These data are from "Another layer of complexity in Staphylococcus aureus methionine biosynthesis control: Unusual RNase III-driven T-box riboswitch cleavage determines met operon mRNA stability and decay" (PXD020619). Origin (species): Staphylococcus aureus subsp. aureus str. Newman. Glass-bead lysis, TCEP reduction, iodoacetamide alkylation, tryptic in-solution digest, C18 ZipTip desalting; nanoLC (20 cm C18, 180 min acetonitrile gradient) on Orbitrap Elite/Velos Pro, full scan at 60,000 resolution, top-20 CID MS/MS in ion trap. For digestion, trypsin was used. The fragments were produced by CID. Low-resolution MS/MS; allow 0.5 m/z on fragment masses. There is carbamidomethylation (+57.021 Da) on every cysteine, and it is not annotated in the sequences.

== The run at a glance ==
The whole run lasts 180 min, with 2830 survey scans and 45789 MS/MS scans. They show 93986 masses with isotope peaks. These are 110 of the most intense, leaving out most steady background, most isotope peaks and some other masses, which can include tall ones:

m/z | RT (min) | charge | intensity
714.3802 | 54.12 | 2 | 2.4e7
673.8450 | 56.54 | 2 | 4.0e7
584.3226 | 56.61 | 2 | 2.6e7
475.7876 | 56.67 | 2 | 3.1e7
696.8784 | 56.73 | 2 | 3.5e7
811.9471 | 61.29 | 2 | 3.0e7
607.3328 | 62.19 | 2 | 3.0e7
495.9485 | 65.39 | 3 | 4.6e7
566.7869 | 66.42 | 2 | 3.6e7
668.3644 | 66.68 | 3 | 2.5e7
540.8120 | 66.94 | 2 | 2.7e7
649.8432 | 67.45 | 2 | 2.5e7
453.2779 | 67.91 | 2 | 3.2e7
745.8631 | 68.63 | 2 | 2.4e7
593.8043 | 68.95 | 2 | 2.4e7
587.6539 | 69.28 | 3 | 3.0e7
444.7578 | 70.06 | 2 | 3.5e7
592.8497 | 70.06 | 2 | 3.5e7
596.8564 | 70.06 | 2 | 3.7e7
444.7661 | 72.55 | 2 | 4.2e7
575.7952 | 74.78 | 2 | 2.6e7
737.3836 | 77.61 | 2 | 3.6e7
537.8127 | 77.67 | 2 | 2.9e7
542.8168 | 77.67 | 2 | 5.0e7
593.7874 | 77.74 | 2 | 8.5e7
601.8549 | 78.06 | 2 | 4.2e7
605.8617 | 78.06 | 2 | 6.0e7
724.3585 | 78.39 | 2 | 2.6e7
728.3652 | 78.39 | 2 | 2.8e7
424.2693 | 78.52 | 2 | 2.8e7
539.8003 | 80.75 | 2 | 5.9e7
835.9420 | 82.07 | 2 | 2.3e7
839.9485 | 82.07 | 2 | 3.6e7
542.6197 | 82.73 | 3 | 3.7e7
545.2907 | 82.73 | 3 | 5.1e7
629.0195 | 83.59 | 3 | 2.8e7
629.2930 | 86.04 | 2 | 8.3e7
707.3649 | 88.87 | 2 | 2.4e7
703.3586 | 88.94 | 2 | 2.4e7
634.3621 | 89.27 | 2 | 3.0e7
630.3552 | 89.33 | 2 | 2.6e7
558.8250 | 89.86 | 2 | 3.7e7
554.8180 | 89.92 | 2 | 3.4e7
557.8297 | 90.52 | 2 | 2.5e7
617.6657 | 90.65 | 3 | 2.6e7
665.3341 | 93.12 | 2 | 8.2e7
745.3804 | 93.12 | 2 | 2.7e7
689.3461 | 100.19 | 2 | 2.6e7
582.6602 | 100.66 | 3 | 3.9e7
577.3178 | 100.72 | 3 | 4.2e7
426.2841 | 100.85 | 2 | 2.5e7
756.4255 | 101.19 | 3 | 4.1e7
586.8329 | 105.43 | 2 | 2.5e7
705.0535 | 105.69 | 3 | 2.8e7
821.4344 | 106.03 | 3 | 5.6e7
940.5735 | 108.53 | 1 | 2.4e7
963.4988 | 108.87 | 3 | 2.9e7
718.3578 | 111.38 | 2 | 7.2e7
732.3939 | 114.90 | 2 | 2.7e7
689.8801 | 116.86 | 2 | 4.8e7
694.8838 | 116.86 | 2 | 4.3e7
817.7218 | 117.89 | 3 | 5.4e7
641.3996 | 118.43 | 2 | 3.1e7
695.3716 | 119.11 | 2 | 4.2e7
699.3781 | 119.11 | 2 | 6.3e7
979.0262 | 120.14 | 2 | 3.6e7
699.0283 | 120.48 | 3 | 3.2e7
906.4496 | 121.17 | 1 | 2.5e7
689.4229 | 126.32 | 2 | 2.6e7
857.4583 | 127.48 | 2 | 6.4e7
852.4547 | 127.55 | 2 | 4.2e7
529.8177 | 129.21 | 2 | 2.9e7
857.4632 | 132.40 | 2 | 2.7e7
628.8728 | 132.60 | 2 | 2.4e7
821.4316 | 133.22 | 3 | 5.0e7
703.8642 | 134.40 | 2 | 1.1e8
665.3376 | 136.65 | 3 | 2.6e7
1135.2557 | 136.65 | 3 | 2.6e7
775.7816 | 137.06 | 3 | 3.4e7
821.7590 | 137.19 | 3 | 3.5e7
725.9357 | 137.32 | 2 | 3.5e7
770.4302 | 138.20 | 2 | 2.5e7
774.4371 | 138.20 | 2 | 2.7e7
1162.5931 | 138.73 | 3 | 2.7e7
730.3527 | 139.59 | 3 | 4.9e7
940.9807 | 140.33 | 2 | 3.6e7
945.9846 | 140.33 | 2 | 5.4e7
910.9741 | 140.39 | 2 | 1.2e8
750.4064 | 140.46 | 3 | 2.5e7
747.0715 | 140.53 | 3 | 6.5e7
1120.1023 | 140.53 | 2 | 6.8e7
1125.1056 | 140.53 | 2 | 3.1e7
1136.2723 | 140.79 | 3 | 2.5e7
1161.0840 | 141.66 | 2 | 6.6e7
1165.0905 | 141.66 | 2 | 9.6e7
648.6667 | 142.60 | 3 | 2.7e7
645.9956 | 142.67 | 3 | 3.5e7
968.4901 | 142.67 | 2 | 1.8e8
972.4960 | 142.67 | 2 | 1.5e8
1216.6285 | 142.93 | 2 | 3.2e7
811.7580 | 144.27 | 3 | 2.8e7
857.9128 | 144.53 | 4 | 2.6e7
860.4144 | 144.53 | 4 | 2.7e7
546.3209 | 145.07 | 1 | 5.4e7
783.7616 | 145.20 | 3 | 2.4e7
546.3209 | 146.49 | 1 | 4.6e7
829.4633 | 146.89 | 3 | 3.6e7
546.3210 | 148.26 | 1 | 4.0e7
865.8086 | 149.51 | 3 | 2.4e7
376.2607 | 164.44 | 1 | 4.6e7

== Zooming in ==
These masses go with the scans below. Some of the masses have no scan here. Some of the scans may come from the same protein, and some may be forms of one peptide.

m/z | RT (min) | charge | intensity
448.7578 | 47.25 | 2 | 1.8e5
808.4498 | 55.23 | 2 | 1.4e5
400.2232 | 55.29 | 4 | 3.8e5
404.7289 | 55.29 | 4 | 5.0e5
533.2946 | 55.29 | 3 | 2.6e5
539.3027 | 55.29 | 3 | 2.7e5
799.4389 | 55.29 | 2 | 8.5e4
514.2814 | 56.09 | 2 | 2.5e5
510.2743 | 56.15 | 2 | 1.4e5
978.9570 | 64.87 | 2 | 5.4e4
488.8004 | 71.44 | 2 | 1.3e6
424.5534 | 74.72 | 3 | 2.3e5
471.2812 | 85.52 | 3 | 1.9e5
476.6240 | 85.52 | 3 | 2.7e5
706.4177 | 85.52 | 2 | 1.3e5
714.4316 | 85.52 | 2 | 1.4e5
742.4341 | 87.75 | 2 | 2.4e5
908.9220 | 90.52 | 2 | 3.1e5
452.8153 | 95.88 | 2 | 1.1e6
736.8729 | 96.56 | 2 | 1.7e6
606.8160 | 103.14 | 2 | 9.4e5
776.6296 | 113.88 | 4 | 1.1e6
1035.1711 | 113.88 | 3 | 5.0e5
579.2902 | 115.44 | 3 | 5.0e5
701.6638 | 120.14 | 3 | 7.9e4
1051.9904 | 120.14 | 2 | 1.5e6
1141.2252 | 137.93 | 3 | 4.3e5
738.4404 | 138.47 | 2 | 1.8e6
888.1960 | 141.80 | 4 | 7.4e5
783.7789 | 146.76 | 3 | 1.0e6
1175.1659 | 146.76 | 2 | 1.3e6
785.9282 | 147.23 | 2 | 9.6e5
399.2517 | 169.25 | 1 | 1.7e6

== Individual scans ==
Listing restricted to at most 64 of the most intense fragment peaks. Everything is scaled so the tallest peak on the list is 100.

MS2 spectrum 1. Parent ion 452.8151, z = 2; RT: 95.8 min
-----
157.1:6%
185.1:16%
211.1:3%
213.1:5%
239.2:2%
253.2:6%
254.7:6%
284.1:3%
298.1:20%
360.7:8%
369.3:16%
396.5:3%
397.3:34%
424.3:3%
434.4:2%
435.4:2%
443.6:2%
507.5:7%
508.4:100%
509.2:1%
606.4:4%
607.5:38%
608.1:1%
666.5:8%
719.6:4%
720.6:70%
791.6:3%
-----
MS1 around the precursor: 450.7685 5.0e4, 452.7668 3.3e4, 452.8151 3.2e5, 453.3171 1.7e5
What it could be:
* LAIVPILR[Label:13C(6)15N(4)]: 99%
Identified fragments:
  508.4 y(4)
  254.7 y(4)²⁺
  607.5 y(5)
  720.6 y(6)
  791.6 y(7)
  396.5 y(7)²⁺
  397.3 b(4)
  157.1 a(2)
  369.3 a(4)
  185.1 y(1) or b(2)
  298.1 y(2) or b(3)
  509.2 y(4) M+1

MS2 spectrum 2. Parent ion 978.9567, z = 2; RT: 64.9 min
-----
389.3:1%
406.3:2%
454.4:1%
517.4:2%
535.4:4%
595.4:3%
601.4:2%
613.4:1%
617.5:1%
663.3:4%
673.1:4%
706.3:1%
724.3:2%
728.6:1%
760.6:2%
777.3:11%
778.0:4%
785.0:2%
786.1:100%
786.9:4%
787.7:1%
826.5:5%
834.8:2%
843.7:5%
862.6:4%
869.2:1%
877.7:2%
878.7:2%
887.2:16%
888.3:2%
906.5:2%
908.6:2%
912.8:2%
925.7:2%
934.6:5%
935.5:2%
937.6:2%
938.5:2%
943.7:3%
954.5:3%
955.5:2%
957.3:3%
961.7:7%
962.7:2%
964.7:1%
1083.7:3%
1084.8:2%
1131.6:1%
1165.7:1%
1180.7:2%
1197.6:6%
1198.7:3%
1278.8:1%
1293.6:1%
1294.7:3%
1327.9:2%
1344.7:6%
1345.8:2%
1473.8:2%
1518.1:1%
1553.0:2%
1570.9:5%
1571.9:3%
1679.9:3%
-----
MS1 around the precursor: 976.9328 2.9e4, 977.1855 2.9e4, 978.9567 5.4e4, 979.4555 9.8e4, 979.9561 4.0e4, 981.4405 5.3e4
What it could be:
* ALSDPEFNEQYKEQMK: 99%
Identified fragments:
  535.4 y(4)
  663.3 y(5)
  826.5 y(6)
  954.5 y(7)
  1083.7 y(8)
  1197.6 y(9)
  1344.7 y(10)
  673.1 y(10)²⁺
  1570.9 y(12)
  786.1 y(12)²⁺
  843.7 y(13)²⁺
  887.2 y(14)²⁺
  943.7 y(15)²⁺
  760.6 b(7)
  1294.7 b(11)
  1679.9 b(14)
  777.3 y(12)-H2O²⁺
  934.6 y(15)-H2O²⁺
  595.4 b(6)-H2O
  955.5 y(7) M+1
  1084.8 y(8) M+1
  1198.7 y(9) M+1
  1345.8 y(10) M+1
  1571.9 y(12) M+1

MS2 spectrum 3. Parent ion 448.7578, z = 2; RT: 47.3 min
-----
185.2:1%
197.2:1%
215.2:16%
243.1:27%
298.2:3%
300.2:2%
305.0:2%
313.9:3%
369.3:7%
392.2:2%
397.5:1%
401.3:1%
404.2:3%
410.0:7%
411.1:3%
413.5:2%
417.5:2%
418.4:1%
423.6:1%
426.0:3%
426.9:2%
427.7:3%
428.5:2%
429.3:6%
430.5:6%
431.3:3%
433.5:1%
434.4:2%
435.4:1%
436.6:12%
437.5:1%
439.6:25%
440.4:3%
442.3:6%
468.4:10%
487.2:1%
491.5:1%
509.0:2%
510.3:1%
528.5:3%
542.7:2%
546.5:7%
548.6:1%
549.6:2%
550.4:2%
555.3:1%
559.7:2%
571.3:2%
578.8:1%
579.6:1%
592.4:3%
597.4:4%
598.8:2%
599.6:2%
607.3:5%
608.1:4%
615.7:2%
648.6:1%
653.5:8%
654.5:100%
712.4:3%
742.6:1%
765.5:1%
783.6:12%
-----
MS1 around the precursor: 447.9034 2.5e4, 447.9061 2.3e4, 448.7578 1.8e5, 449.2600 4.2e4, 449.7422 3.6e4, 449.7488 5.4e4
What it could be:
* IEGEVALR[Label:13C(6)15N(4)]: 99%
Identified fragments:
  298.2 y(2)
  369.3 y(3)
  468.4 y(4)
  597.4 y(5)
  654.5 y(6)
  783.6 y(7)
  243.1 b(2)
  429.3 b(4)
  528.5 b(5)
  712.4 b(7)
  215.2 a(2)
  439.6 precursor-H2O²⁺

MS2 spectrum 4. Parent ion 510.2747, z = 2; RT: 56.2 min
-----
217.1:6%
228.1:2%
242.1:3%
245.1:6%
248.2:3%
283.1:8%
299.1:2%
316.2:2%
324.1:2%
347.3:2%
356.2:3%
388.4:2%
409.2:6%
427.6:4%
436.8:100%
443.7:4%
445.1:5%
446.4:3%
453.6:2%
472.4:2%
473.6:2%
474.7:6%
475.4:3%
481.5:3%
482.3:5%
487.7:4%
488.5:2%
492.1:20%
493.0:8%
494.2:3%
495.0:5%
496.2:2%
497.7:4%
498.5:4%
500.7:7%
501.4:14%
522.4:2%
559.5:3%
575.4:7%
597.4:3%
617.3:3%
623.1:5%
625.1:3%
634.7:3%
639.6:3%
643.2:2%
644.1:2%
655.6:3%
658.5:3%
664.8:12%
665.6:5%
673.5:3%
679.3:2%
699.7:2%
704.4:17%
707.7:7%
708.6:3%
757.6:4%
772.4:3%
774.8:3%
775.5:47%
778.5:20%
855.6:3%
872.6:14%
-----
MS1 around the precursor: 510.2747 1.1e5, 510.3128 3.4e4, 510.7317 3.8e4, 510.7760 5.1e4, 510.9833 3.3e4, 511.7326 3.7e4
What it could be:
* FPAEEVVTK: 99%
Identified fragments:
  248.2 y(2)
  347.3 y(3)
  446.4 y(4)
  575.4 y(5)
  704.4 y(6)
  775.5 y(7)
  872.6 y(8)
  436.8 y(8)²⁺
  316.2 b(3)
  673.5 b(6)
  772.4 b(7)
  757.6 y(7)-H2O
  217.1 a(2)
  501.4 precursor-H2O²⁺

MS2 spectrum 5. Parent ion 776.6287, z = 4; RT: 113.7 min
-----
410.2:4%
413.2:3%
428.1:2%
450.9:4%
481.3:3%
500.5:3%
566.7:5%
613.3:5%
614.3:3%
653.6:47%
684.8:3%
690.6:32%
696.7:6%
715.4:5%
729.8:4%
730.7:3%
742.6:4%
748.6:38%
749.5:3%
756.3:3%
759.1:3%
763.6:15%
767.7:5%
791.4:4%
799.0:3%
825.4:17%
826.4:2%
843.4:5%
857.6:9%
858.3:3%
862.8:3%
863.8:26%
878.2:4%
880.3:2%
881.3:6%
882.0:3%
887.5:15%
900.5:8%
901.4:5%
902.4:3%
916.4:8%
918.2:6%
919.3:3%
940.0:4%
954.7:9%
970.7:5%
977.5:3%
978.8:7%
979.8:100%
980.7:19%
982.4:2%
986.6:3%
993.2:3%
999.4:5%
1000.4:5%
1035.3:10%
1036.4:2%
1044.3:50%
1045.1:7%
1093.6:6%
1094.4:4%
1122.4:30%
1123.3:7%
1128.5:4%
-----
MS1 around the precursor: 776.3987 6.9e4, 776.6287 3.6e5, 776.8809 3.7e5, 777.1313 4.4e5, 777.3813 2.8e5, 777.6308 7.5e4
What it could be:
* QNDSADTEGVEPTYHVLDLQNVLR[Label:13C(6)15N(4)]EDK[Label:13C(6)15N(2)]: 99%
Identified fragments:
  799.0 y(13)²⁺
  979.8 y(16)²⁺
  653.6 y(16)³⁺
  1044.3 y(17)²⁺
  1122.4 y(19)²⁺
  748.6 y(19)³⁺
  825.4 y(21)³⁺
  887.5 y(23)³⁺
  954.7 y(25)³⁺
  918.2 b(9)
  690.6 y(17)-H2O³⁺
  857.6 y(22)-H2O³⁺
  900.5 b(9)-H2O
  999.4 b(10)-H2O
  1128.5 b(11)-H2O
  1035.3 y(17)-H2O²⁺ or y(17)-NH3²⁺
  919.3 b(9) M+1

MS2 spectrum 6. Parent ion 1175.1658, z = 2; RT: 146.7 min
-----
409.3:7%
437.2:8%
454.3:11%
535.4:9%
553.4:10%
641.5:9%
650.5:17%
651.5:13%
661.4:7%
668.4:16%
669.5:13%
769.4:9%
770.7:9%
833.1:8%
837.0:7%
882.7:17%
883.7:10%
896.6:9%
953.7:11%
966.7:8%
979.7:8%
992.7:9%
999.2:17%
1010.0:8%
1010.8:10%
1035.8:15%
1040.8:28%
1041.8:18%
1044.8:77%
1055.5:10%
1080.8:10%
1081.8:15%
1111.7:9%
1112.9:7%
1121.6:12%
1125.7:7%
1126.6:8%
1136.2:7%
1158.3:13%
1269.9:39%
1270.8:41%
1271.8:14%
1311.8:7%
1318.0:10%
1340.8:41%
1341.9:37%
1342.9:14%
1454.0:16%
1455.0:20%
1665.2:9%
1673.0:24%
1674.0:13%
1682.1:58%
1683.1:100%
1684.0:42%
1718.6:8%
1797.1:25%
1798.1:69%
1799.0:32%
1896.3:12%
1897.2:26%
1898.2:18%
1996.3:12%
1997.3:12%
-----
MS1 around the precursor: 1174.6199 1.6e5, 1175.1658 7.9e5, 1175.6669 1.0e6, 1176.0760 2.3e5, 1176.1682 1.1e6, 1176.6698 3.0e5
What it could be:
* QIIVVDPMLATGASAIEAITSLK[Label:13C(6)15N(2)]: 99%
Identified fragments:
  882.7 y(8)
  953.7 y(9)
  1040.8 y(10)
  1111.7 y(11)
  1269.9 y(13)
  1340.8 y(14)
  1454.0 y(15)
  1682.1 y(17)
  1797.1 y(18)
  1896.3 y(19)
  454.3 b(4)
  553.4 b(5)
  896.6 b(8)
  1080.8 b(10)
  535.4 b(5)-H2O
  650.5 b(6)-H2O
  992.7 b(9)-NH3
  883.7 y(8) M+1
  1041.8 y(10) M+1
  1112.9 y(11) M+1
  1341.9 y(14) M+1

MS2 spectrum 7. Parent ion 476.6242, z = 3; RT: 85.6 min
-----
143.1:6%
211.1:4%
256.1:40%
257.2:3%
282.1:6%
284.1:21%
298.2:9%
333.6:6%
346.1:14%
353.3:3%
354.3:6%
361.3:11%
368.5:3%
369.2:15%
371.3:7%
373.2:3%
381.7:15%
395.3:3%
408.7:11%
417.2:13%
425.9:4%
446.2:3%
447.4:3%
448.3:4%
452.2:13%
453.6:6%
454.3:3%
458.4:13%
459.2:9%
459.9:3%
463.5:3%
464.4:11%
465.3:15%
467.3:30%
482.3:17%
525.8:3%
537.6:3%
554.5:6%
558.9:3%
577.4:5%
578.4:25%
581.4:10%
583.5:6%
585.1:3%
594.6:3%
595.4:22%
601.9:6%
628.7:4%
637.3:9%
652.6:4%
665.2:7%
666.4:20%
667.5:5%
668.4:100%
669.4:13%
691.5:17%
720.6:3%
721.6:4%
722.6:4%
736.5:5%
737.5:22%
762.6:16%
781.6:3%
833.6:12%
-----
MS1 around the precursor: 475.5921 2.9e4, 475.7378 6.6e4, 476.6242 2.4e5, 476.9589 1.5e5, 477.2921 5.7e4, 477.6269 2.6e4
What it could be:
* K[Label:13C(6)15N(2)]VDNLLAAIQQAK[Label:13C(6)15N(2)]: 99%
Identified fragments:
  354.3 y(3)
  482.3 y(4)
  595.4 y(5)
  298.2 y(5)²⁺
  666.4 y(6)
  737.5 y(7)
  369.2 y(7)²⁺
  425.9 y(8)²⁺
  578.4 b(5)
  691.5 b(6)
  762.6 b(7)
  381.7 b(7)²⁺
  833.6 b(8)
  464.4 y(4)-H2O
  577.4 y(5)-H2O
  448.3 b(4)-NH3
  637.3 b(12)²⁺ or y(12)-H2O²⁺
  667.5 y(6) M+1

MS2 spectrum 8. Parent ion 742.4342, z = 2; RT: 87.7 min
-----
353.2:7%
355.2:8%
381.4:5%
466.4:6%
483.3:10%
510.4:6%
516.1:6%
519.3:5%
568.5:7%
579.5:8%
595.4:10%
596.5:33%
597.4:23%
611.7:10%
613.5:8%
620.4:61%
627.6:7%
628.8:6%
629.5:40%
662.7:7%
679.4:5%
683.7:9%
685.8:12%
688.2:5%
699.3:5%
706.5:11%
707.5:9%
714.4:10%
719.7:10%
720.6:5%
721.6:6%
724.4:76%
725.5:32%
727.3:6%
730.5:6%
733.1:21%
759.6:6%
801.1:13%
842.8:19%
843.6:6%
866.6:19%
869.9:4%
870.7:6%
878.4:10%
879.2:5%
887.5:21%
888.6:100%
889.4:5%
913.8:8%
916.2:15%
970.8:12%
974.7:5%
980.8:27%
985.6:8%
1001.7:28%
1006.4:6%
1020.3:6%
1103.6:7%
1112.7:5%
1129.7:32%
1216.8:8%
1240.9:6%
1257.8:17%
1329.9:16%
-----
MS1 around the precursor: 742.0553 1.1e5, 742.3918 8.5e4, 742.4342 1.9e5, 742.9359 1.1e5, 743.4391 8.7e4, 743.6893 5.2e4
What it could be:
* IIQQLYQSELIK[Label:13C(6)15N(2)]: 99%
Identified fragments:
  381.4 y(3)
  510.4 y(4)
  725.5 y(6)
  888.6 y(7)
  1001.7 y(8)
  1129.7 y(9)
  1257.8 y(10)
  629.5 y(10)²⁺
  355.2 b(3)
  483.3 b(4)
  596.5 b(5)
  759.6 b(6)
  887.5 b(7)
  974.7 b(8)
  1103.6 b(9)
  1216.8 b(10)
  1329.9 b(11)
  1112.7 y(9)-NH3
  620.4 y(10)-H2O²⁺
  466.4 b(4)-NH3
  568.5 a(5)

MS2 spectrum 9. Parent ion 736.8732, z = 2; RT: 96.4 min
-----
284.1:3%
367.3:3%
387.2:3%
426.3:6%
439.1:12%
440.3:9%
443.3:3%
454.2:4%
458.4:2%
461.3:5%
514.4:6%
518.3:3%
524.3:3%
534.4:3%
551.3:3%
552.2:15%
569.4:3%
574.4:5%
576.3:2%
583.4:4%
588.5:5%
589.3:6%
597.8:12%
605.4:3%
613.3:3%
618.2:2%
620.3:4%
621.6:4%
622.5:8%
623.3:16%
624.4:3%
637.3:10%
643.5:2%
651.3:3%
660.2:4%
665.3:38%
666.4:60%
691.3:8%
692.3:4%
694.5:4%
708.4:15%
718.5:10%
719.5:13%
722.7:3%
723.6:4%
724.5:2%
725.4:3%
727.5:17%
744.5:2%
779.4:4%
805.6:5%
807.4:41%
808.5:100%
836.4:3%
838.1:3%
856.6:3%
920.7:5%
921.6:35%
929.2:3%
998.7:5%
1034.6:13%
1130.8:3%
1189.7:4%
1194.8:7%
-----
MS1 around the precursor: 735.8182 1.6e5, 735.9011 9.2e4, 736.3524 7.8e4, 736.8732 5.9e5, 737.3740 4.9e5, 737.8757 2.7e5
What it could be:
* FMCLIAAPEGVEK[Label:13C(6)15N(2)]: 99%
Identified fragments:
  284.1 y(2)
  440.3 y(4)
  569.4 y(5)
  666.4 y(6)
  808.5 y(8)
  921.6 y(9)
  461.3 y(9)²⁺
  1034.6 y(10)
  1194.8 y(11)
  597.8 y(11)²⁺
  439.1 b(3)
  552.2 b(4)
  665.3 b(5)
  807.4 b(7)
  1189.7 b(11)
  551.3 y(5)-H2O
  719.5 y(7)-H2O
  534.4 b(4)-H2O
  718.5 b(6)-H2O
  524.3 a(4)
  637.3 a(5)
  708.4 a(6)
  779.4 a(7)

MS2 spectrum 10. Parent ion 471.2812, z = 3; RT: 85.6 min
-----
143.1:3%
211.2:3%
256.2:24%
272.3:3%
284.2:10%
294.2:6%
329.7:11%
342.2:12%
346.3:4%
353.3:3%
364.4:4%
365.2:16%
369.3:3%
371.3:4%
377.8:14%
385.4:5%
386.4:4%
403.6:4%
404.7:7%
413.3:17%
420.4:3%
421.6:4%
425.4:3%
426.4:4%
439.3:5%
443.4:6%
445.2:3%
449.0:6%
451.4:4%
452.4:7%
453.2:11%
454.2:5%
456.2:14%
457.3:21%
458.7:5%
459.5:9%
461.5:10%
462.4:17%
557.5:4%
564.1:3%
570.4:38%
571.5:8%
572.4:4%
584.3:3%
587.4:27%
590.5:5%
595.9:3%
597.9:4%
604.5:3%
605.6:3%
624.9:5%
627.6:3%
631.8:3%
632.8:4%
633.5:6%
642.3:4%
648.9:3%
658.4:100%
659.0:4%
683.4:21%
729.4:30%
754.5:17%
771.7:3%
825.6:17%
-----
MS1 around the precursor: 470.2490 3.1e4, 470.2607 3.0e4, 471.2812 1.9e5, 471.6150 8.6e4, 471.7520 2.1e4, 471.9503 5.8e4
What it could be:
* KVDNLLAAIQQAK: 99%
Identified fragments:
  346.3 y(3)
  587.4 y(5)
  658.4 y(6)
  329.7 y(6)²⁺
  729.4 y(7)
  365.2 y(7)²⁺
  457.3 b(4)
  570.4 b(5)
  683.4 b(6)
  342.2 b(6)²⁺
  754.5 b(7)
  377.8 b(7)²⁺
  825.6 b(8)
  413.3 b(8)²⁺
  597.9 b(11)²⁺
  211.2 b(2)-NH3
  439.3 b(4)-H2O
  571.5 b(5) M+1

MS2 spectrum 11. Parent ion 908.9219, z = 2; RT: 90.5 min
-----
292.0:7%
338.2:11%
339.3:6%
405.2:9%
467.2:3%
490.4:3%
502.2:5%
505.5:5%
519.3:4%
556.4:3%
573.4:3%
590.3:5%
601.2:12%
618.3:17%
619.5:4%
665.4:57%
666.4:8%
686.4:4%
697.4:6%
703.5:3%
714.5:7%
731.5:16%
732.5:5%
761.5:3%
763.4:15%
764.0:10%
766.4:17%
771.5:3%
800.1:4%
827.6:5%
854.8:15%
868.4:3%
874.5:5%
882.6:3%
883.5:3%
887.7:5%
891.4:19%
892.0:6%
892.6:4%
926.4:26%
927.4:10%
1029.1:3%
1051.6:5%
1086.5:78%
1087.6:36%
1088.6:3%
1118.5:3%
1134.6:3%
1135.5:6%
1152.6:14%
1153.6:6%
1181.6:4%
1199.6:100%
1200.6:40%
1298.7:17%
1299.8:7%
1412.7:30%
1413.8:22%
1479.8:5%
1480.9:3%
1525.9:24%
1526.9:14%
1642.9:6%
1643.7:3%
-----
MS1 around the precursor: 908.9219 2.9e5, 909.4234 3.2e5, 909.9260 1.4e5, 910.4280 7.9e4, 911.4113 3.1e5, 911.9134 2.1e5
What it could be:
* YQINVLCCTPTEYR: 99%
Identified fragments:
  338.2 y(2)
  467.2 y(3)
  665.4 y(5)
  766.4 y(6)
  926.4 y(7)
  1086.5 y(8)
  1199.6 y(9)
  1298.7 y(10)
  1412.7 y(11)
  1525.9 y(12)
  763.4 y(12)²⁺
  827.6 y(13)²⁺
  292.0 b(2)
  405.2 b(3)
  519.3 b(4)
  618.3 b(5)
  731.5 b(6)
  891.4 b(7)
  1051.6 b(8)
  1152.6 b(9)
  1479.8 b(12)
  1642.9 b(13)
  1181.6 y(9)-H2O
  502.2 b(4)-NH3
  601.2 b(5)-NH3
  714.5 b(6)-NH3
  874.5 b(7)-NH3
  1134.6 b(9)-H2O
  1135.5 b(9)-NH3
  590.3 a(5)
  703.5 a(6)
  666.4 y(5) M+1
  732.5 b(6) M+1
  927.4 y(7) M+1
  1087.6 y(8) M+1
  1153.6 b(9) M+1
  1200.6 y(9) M+1
  1299.8 y(10) M+1
  1413.8 y(11) M+1
  1480.9 b(12) M+1
  1526.9 y(12) M+1

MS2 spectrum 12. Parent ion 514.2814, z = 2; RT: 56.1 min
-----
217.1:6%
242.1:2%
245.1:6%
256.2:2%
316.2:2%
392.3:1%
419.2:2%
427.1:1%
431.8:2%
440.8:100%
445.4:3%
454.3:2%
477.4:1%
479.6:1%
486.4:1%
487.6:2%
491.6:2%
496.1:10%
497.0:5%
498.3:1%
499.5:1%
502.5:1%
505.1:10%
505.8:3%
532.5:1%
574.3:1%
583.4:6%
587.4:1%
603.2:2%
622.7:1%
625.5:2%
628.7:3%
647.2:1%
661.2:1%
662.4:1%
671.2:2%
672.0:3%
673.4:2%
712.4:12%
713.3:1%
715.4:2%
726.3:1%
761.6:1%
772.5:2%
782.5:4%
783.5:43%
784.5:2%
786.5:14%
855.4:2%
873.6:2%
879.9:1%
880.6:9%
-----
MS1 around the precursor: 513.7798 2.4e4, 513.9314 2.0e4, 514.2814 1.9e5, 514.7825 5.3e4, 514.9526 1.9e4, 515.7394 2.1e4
Compared with scan 4, this peptide measures about 8.01 Da heavier. Shared peaks include that scan's b(7). Moved by the same mass: that scan's y(4) to 454.3, y(5) to 583.4, y(6) to 712.4, y(7) to 783.5, y(8) to 880.6.
What it could be:
* FPAEEVVTK[Label:13C(6)15N(2)]: 99%
Identified fragments:
  454.3 y(4)
  583.4 y(5)
  712.4 y(6)
  783.5 y(7)
  880.6 y(8)
  440.8 y(8)²⁺
  245.1 b(2)
  445.4 b(4)
  772.5 b(7)
  217.1 a(2)
  505.1 precursor-H2O²⁺
  713.3 y(6) M+1
  784.5 y(7) M+1

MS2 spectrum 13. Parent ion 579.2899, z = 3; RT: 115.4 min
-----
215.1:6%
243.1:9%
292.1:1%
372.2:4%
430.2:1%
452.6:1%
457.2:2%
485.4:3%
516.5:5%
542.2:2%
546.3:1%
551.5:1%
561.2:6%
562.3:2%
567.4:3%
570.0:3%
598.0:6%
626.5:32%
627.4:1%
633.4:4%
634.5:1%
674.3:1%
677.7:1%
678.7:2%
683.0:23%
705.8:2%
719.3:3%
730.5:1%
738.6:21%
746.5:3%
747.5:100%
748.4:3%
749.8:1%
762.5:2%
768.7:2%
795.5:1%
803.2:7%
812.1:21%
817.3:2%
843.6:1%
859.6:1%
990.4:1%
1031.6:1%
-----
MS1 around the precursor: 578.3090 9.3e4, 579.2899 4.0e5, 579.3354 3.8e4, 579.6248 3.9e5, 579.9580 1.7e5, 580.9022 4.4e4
What it could be:
* LEELGYGDLISHFDK: 99%
Identified fragments:
  633.4 y(5)
  746.5 y(6)
  516.5 y(9)²⁺
  598.0 y(10)²⁺
  626.5 y(11)²⁺
  683.0 y(12)²⁺
  747.5 y(13)²⁺
  812.1 y(14)²⁺
  243.1 b(2)
  372.2 b(3)
  485.4 b(4)
  762.5 b(7)
  803.2 y(14)-H2O²⁺
  215.1 a(2)
  634.5 y(5) M+1

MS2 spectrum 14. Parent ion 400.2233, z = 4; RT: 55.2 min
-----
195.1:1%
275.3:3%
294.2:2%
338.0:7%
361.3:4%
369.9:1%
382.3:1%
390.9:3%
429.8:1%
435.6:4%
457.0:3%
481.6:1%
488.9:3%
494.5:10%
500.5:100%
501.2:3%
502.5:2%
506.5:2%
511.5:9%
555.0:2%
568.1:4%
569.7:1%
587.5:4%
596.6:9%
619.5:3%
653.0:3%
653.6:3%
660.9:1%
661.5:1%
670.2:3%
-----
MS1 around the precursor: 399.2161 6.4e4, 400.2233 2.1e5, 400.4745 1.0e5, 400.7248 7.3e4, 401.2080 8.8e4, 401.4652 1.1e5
What it could be:
* VGHIGLYRDPETLK: 99%
Identified fragments:
  361.3 y(3)
  511.5 y(8)²⁺
  568.1 y(9)²⁺
  596.6 y(10)²⁺
  653.0 y(11)²⁺
  500.5 y(13)³⁺
  294.2 b(3)
  506.5 b(9)²⁺
  555.0 b(10)²⁺
  619.5 b(11)²⁺
  670.2 b(12)²⁺
  494.5 y(13)-H2O³⁺

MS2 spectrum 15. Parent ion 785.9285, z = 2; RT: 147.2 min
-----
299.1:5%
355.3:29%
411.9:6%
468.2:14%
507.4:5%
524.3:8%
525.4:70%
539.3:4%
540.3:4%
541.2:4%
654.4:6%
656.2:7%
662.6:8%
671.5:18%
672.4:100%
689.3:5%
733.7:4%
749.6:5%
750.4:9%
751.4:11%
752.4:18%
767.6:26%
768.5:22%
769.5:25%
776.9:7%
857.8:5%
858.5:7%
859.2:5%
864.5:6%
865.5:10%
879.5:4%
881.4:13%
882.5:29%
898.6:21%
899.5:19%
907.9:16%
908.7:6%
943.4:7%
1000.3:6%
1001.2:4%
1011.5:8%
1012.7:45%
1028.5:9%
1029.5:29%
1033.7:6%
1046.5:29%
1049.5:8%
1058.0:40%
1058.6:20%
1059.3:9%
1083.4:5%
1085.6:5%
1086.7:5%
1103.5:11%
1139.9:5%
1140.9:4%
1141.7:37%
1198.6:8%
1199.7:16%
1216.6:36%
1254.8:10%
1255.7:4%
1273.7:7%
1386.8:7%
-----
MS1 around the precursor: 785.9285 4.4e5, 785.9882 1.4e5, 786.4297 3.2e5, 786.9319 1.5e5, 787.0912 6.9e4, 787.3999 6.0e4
What it could be:
* DNSLENLLFGLGIR[Label:13C(6)15N(4)]: 99%
Identified fragments:
  355.3 y(3)
  468.2 y(4)
  525.4 y(5)
  672.4 y(6)
  898.6 y(8)
  1012.7 y(9)
  1141.7 y(10)
  1254.8 y(11)
  671.5 y(12)²⁺
  1046.5 b(9)
  1103.5 b(10)
  1216.6 b(11)
  1273.7 b(12)
  1386.8 b(13)
  507.4 y(5)-H2O
  654.4 y(6)-H2O
  299.1 b(3)-H2O
  541.2 b(5)-H2O
  656.2 b(6)-NH3
  881.4 b(8)-H2O
  882.5 b(8)-NH3
  1028.5 b(9)-H2O
  1029.5 b(9)-NH3
  1085.6 b(10)-H2O
  1086.7 b(10)-NH3
  1198.6 b(11)-H2O
  1199.7 b(11)-NH3
  776.9 precursor-H2O²⁺

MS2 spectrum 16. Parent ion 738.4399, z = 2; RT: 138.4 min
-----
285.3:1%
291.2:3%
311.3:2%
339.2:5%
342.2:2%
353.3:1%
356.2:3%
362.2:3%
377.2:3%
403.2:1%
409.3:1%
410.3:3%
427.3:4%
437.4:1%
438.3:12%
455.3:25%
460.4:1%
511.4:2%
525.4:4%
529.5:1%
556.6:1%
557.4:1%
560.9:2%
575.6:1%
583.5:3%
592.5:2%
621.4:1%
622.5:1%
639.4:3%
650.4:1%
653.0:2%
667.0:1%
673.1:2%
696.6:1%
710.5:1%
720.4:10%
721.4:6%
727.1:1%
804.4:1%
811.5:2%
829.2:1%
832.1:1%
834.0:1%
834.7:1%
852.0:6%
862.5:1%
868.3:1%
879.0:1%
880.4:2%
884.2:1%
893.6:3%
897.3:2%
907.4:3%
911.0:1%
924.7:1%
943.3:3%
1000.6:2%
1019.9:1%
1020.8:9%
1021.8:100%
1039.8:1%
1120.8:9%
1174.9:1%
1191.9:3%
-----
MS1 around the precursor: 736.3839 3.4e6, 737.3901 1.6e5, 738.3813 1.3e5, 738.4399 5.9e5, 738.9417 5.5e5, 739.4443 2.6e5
What it could be:
* GNIAVPLDLPALFK[Label:13C(6)15N(2)]: 99%
Identified fragments:
  583.5 y(5)
  811.5 y(7)
  1021.8 y(9)
  511.4 y(9)²⁺
  1120.8 y(10)
  560.9 y(10)²⁺
  1191.9 y(11)
  356.2 b(4)
  455.3 b(5)
  893.6 b(9)
  339.2 b(4)-NH3
  438.3 b(5)-NH3
  427.3 a(5)

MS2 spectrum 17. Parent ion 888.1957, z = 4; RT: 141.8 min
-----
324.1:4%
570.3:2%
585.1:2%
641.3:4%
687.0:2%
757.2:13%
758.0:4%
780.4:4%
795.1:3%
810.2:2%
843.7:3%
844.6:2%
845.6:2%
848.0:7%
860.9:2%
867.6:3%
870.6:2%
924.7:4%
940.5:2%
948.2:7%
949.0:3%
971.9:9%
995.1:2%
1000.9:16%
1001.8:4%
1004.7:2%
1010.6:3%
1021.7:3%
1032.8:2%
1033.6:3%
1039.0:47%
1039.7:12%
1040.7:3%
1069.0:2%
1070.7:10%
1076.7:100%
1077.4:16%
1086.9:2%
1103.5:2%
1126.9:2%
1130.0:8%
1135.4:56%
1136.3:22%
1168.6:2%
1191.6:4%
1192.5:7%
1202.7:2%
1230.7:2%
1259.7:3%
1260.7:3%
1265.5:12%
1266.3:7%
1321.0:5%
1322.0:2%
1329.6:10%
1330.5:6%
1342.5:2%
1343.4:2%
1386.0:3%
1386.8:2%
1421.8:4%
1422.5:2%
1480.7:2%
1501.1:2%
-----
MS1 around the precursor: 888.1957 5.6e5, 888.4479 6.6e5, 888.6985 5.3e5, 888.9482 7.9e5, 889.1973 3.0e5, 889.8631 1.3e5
What it could be:
* YCINSAAIQFIPYEK[Label:13C(6)15N(2)]LEELGYGDLISHFDK[Label:13C(6)15N(2)]: 99%
Identified fragments:
  641.3 y(5)
  867.6 y(7)
  1039.7 y(9)
  1202.7 y(10)
  1259.7 y(11)
  940.5 y(16)²⁺
  1135.4 y(19)²⁺
  757.2 y(19)³⁺
  1191.6 y(20)²⁺
  1265.5 y(21)²⁺
  1329.6 y(22)²⁺
  1386.0 y(23)²⁺
  971.9 y(25)³⁺
  1000.9 y(26)³⁺
  1039.0 y(27)³⁺
  1076.7 y(28)³⁺
  324.1 b(2)
  780.4 b(7)
  1168.6 b(10)
  1342.5 b(23)²⁺
  1077.4 y(18)-H2O²⁺
  1070.7 y(28)-NH3³⁺ or y(28)-H2O³⁺
  1040.7 y(9) M+1
  1260.7 y(11) M+1

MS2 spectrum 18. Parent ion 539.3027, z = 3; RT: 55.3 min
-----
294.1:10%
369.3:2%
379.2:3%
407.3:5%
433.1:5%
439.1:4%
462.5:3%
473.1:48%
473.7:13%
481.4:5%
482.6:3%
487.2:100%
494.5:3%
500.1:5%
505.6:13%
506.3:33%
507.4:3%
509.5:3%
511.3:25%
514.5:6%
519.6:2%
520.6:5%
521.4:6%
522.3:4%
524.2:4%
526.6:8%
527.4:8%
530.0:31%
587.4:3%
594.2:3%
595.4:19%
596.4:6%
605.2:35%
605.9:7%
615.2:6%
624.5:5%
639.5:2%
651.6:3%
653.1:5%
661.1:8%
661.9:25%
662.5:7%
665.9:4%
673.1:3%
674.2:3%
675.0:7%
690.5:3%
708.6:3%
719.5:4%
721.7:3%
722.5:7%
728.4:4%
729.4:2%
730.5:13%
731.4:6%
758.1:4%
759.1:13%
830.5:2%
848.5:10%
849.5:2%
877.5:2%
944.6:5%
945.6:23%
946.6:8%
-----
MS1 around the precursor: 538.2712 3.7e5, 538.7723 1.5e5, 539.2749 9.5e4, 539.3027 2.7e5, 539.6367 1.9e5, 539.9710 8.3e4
Against scan 14, the neutral mass is about 18.02 Da heavier. The peaks in common include scan 14's b(3). Shifted by that mass, divided by the ion's charge: scan 14's y(10)²⁺ to 605.2, y(11)²⁺ to 661.9, y(13)³⁺ to 506.3.
What it could be:
* VGHIGLYR[Label:13C(6)15N(4)]DPETLK[Label:13C(6)15N(2)]: 99%
Identified fragments:
  369.3 y(3)
  595.4 y(5)
  605.2 y(10)²⁺
  661.9 y(11)²⁺
  730.5 y(12)²⁺
  759.1 y(13)²⁺
  506.3 y(13)³⁺
  294.1 b(3)
  407.3 b(4)
  511.3 b(9)²⁺ or y(8)-H2O²⁺
  596.4 y(5) M+1

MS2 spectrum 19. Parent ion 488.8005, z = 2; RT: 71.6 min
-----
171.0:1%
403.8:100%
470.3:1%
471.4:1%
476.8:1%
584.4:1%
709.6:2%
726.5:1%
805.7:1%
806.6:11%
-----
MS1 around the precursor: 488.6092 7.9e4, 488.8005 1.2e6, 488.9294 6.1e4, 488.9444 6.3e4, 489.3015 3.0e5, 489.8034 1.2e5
What it could be:
* GIPQELALK[Label:13C(6)15N(2)]: 70%
Identified fragments:
  806.6 y(7)
  403.8 y(7)²⁺

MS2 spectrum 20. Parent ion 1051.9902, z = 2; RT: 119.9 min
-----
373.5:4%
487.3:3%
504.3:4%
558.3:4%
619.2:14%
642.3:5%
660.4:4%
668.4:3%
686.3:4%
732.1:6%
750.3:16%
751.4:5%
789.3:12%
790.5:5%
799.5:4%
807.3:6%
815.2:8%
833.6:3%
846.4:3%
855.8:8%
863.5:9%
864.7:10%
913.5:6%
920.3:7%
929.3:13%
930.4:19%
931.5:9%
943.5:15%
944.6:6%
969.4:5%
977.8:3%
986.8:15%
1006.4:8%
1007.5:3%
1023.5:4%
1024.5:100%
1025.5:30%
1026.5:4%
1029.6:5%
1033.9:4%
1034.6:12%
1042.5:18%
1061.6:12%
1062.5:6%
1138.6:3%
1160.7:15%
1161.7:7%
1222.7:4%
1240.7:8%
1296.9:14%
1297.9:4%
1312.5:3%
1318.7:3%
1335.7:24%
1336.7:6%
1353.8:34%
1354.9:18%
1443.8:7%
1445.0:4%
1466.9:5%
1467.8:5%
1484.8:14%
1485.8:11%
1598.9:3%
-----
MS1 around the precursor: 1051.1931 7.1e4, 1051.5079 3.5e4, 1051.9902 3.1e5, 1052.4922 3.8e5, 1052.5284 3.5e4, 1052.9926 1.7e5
What it could be:
* ETEDGQFK[Label:13C(6)15N(2)]VPTIMNEEDL: 99%
Identified fragments:
  619.2 y(5)
  750.3 y(6)
  863.5 y(7)
  1061.6 y(9)
  1160.7 y(10)
  1296.9 y(11)
  1443.8 y(12)
  815.2 y(14)²⁺
  660.4 b(6)
  807.3 b(7)
  943.5 b(8)
  1042.5 b(9)
  1240.7 b(11)
  1353.8 b(12)
  1484.8 b(13)
  1598.9 b(14)
  864.7 b(15)²⁺
  929.3 b(16)²⁺
  986.8 b(17)²⁺
  487.3 y(4)-H2O
  846.4 y(7)-NH3
  642.3 b(6)-H2O
  789.3 b(7)-H2O
  1024.5 b(9)-H2O
  1222.7 b(11)-H2O
  1335.7 b(12)-H2O
  1466.9 b(13)-H2O
  504.3 a(5)
  751.4 y(6) M+1
  944.6 b(8) M+1
  1062.5 y(9) M+1
  1161.7 y(10) M+1
  1297.9 y(11) M+1
  1354.9 b(12) M+1
  1445.0 y(12) M+1
  1485.8 b(13) M+1

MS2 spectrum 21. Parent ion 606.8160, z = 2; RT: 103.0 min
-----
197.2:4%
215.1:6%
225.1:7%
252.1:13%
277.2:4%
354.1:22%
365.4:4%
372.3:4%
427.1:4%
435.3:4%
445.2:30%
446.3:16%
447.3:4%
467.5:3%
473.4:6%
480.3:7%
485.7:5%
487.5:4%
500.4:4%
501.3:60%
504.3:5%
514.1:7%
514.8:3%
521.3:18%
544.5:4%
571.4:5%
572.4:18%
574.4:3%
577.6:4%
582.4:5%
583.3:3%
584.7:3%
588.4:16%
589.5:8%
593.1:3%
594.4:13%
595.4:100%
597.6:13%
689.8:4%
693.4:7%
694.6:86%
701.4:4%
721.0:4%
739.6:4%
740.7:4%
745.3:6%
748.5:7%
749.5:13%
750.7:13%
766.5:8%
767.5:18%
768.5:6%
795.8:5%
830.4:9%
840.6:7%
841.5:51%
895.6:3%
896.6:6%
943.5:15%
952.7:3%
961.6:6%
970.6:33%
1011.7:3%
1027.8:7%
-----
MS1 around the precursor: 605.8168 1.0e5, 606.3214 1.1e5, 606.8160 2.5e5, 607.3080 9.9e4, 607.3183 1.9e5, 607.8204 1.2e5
What it could be:
* EIEFVDDLPK[Label:13C(6)15N(2)]: 99%
Identified fragments:
  252.1 y(2)
  365.4 y(3)
  480.3 y(4)
  595.4 y(5)
  694.6 y(6)
  841.5 y(7)
  970.6 y(8)
  372.3 b(3)
  961.6 b(8)
  225.1 b(2)-H2O
  354.1 b(3)-H2O
  501.3 b(4)-H2O
  830.4 b(7)-H2O
  943.5 b(8)-H2O
  215.1 a(2)

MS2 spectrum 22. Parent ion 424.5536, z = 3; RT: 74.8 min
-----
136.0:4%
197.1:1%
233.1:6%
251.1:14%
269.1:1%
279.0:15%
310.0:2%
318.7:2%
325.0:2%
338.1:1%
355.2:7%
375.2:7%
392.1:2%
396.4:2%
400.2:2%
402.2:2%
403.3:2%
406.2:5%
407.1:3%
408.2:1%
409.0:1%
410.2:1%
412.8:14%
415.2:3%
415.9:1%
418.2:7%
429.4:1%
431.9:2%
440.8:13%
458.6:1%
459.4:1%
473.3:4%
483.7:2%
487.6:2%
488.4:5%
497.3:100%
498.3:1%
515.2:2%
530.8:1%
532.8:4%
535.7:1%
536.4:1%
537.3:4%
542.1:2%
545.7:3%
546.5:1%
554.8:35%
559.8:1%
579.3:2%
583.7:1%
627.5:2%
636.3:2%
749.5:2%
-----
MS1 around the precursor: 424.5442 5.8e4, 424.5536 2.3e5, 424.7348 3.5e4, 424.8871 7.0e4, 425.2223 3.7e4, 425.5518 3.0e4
What it could be:
* YDLMLVHTNR[Label:13C(6)15N(4)]: 99%
Identified fragments:
  537.3 y(4)
  440.8 y(7)²⁺
  497.3 y(8)²⁺
  554.8 y(9)²⁺
  279.0 b(2)
  431.9 y(7)-H2O²⁺
  488.4 y(8)-H2O²⁺
  251.1 a(2)

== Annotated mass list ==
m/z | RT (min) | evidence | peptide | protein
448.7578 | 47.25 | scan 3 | IEGEVALR[Label:13C(6)15N(4)] | ligA
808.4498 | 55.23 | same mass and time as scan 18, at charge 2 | VGHIGLYR[Label:13C(6)15N(4)]DPETLK[Label:13C(6)15N(2)] | upp
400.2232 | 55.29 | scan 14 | VGHIGLYRDPETLK | upp
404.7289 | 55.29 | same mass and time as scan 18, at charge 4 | VGHIGLYR[Label:13C(6)15N(4)]DPETLK[Label:13C(6)15N(2)] | upp
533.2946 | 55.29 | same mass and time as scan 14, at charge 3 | VGHIGLYRDPETLK | upp
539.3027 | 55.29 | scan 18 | VGHIGLYR[Label:13C(6)15N(4)]DPETLK[Label:13C(6)15N(2)] | upp
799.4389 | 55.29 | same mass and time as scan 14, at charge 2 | VGHIGLYRDPETLK | upp
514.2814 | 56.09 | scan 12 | FPAEEVVTK[Label:13C(6)15N(2)] | ligA
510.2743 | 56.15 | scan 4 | FPAEEVVTK | ligA
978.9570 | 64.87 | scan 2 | ALSDPEFNEQYKEQMK | thyA
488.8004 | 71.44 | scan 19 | GIPQELALK[Label:13C(6)15N(2)] (uncertain) | gatC, if the peptide is right
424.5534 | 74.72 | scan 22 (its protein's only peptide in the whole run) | YDLMLVHTNR[Label:13C(6)15N(4)] | Uncharacterized protein (A0A0H3KFA8) (rests on one peptide)
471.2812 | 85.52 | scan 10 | KVDNLLAAIQQAK | ligA
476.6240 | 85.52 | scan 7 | K[Label:13C(6)15N(2)]VDNLLAAIQQAK[Label:13C(6)15N(2)] | ligA
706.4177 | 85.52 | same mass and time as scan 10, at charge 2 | KVDNLLAAIQQAK | ligA
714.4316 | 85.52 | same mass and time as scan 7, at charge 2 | K[Label:13C(6)15N(2)]VDNLLAAIQQAK[Label:13C(6)15N(2)] | ligA
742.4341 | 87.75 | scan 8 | IIQQLYQSELIK[Label:13C(6)15N(2)] | ligA
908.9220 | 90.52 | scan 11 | YQINVLCCTPTEYR | Putative long chain fatty acid-CoA ligase VraA (A0A0H3KAL4)
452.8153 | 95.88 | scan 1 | LAIVPILR[Label:13C(6)15N(4)] | upp
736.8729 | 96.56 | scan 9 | FMCLIAAPEGVEK[Label:13C(6)15N(2)] | upp
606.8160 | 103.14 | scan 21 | EIEFVDDLPK[Label:13C(6)15N(2)] | Putative long chain fatty acid-CoA ligase VraA (A0A0H3KAL4)
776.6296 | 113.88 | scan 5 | QNDSADTEGVEPTYHVLDLQNVLR[Label:13C(6)15N(4)]EDK[Label:13C(6)15N(2)] | gatC
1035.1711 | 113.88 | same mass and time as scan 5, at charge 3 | QNDSADTEGVEPTYHVLDLQNVLR[Label:13C(6)15N(4)]EDK[Label:13C(6)15N(2)] | gatC
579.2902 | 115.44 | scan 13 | LEELGYGDLISHFDK | msrB
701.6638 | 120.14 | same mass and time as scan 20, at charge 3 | ETEDGQFK[Label:13C(6)15N(2)]VPTIMNEEDL | gatC
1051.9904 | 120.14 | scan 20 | ETEDGQFK[Label:13C(6)15N(2)]VPTIMNEEDL | gatC
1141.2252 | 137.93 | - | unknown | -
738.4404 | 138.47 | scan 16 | GNIAVPLDLPALFK[Label:13C(6)15N(2)] | Putative long chain fatty acid-CoA ligase VraA (A0A0H3KAL4)
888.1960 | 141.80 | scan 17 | YCINSAAIQFIPYEK[Label:13C(6)15N(2)]LEELGYGDLISHFDK[Label:13C(6)15N(2)] | msrB
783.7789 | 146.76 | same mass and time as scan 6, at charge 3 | QIIVVDPMLATGASAIEAITSLK[Label:13C(6)15N(2)] | upp
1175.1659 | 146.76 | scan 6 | QIIVVDPMLATGASAIEAITSLK[Label:13C(6)15N(2)] | upp
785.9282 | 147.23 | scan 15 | DNSLENLLFGLGIR[Label:13C(6)15N(4)] | ligA
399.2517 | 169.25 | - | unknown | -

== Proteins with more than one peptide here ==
- Scans 1, 6, 9, 14 and 18: 4 peptides of Uracil phosphoribosyltransferase (upp, A6QIV6). These scans cover residues 72-79, 97-110, 126-148 and 157-169 of its 209 residues.
- Scans 3, 4, 7, 8, 10, 12 and 15: 5 peptides of DNA ligase (ligA, A6QID2). These scans cover residues 308-316, 411-418, 450-461 and 484-510 of its 667 residues.
- Scans 5 and 20: 2 peptides of Aspartyl/glutamyl-tRNA(Asn/Gln) amidotransferase subunit C (gatC, A6QIC9). These scans cover residues 41-67 and 83-100 of its 100 residues. Scan 19 may belong here too.
- Scans 11, 16 and 21: 3 peptides of Putative long chain fatty acid-CoA ligase VraA (NWMN_2506, A0A0H3KAL4). These scans cover residues 267-280, 373-386 and 503-512 of its 539 residues.
- Scans 13 and 17: 2 peptides of Peptide methionine sulfoxide reductase MsrB (msrB, A6QGX4). These scans cover residues 113-142 of its 142 residues.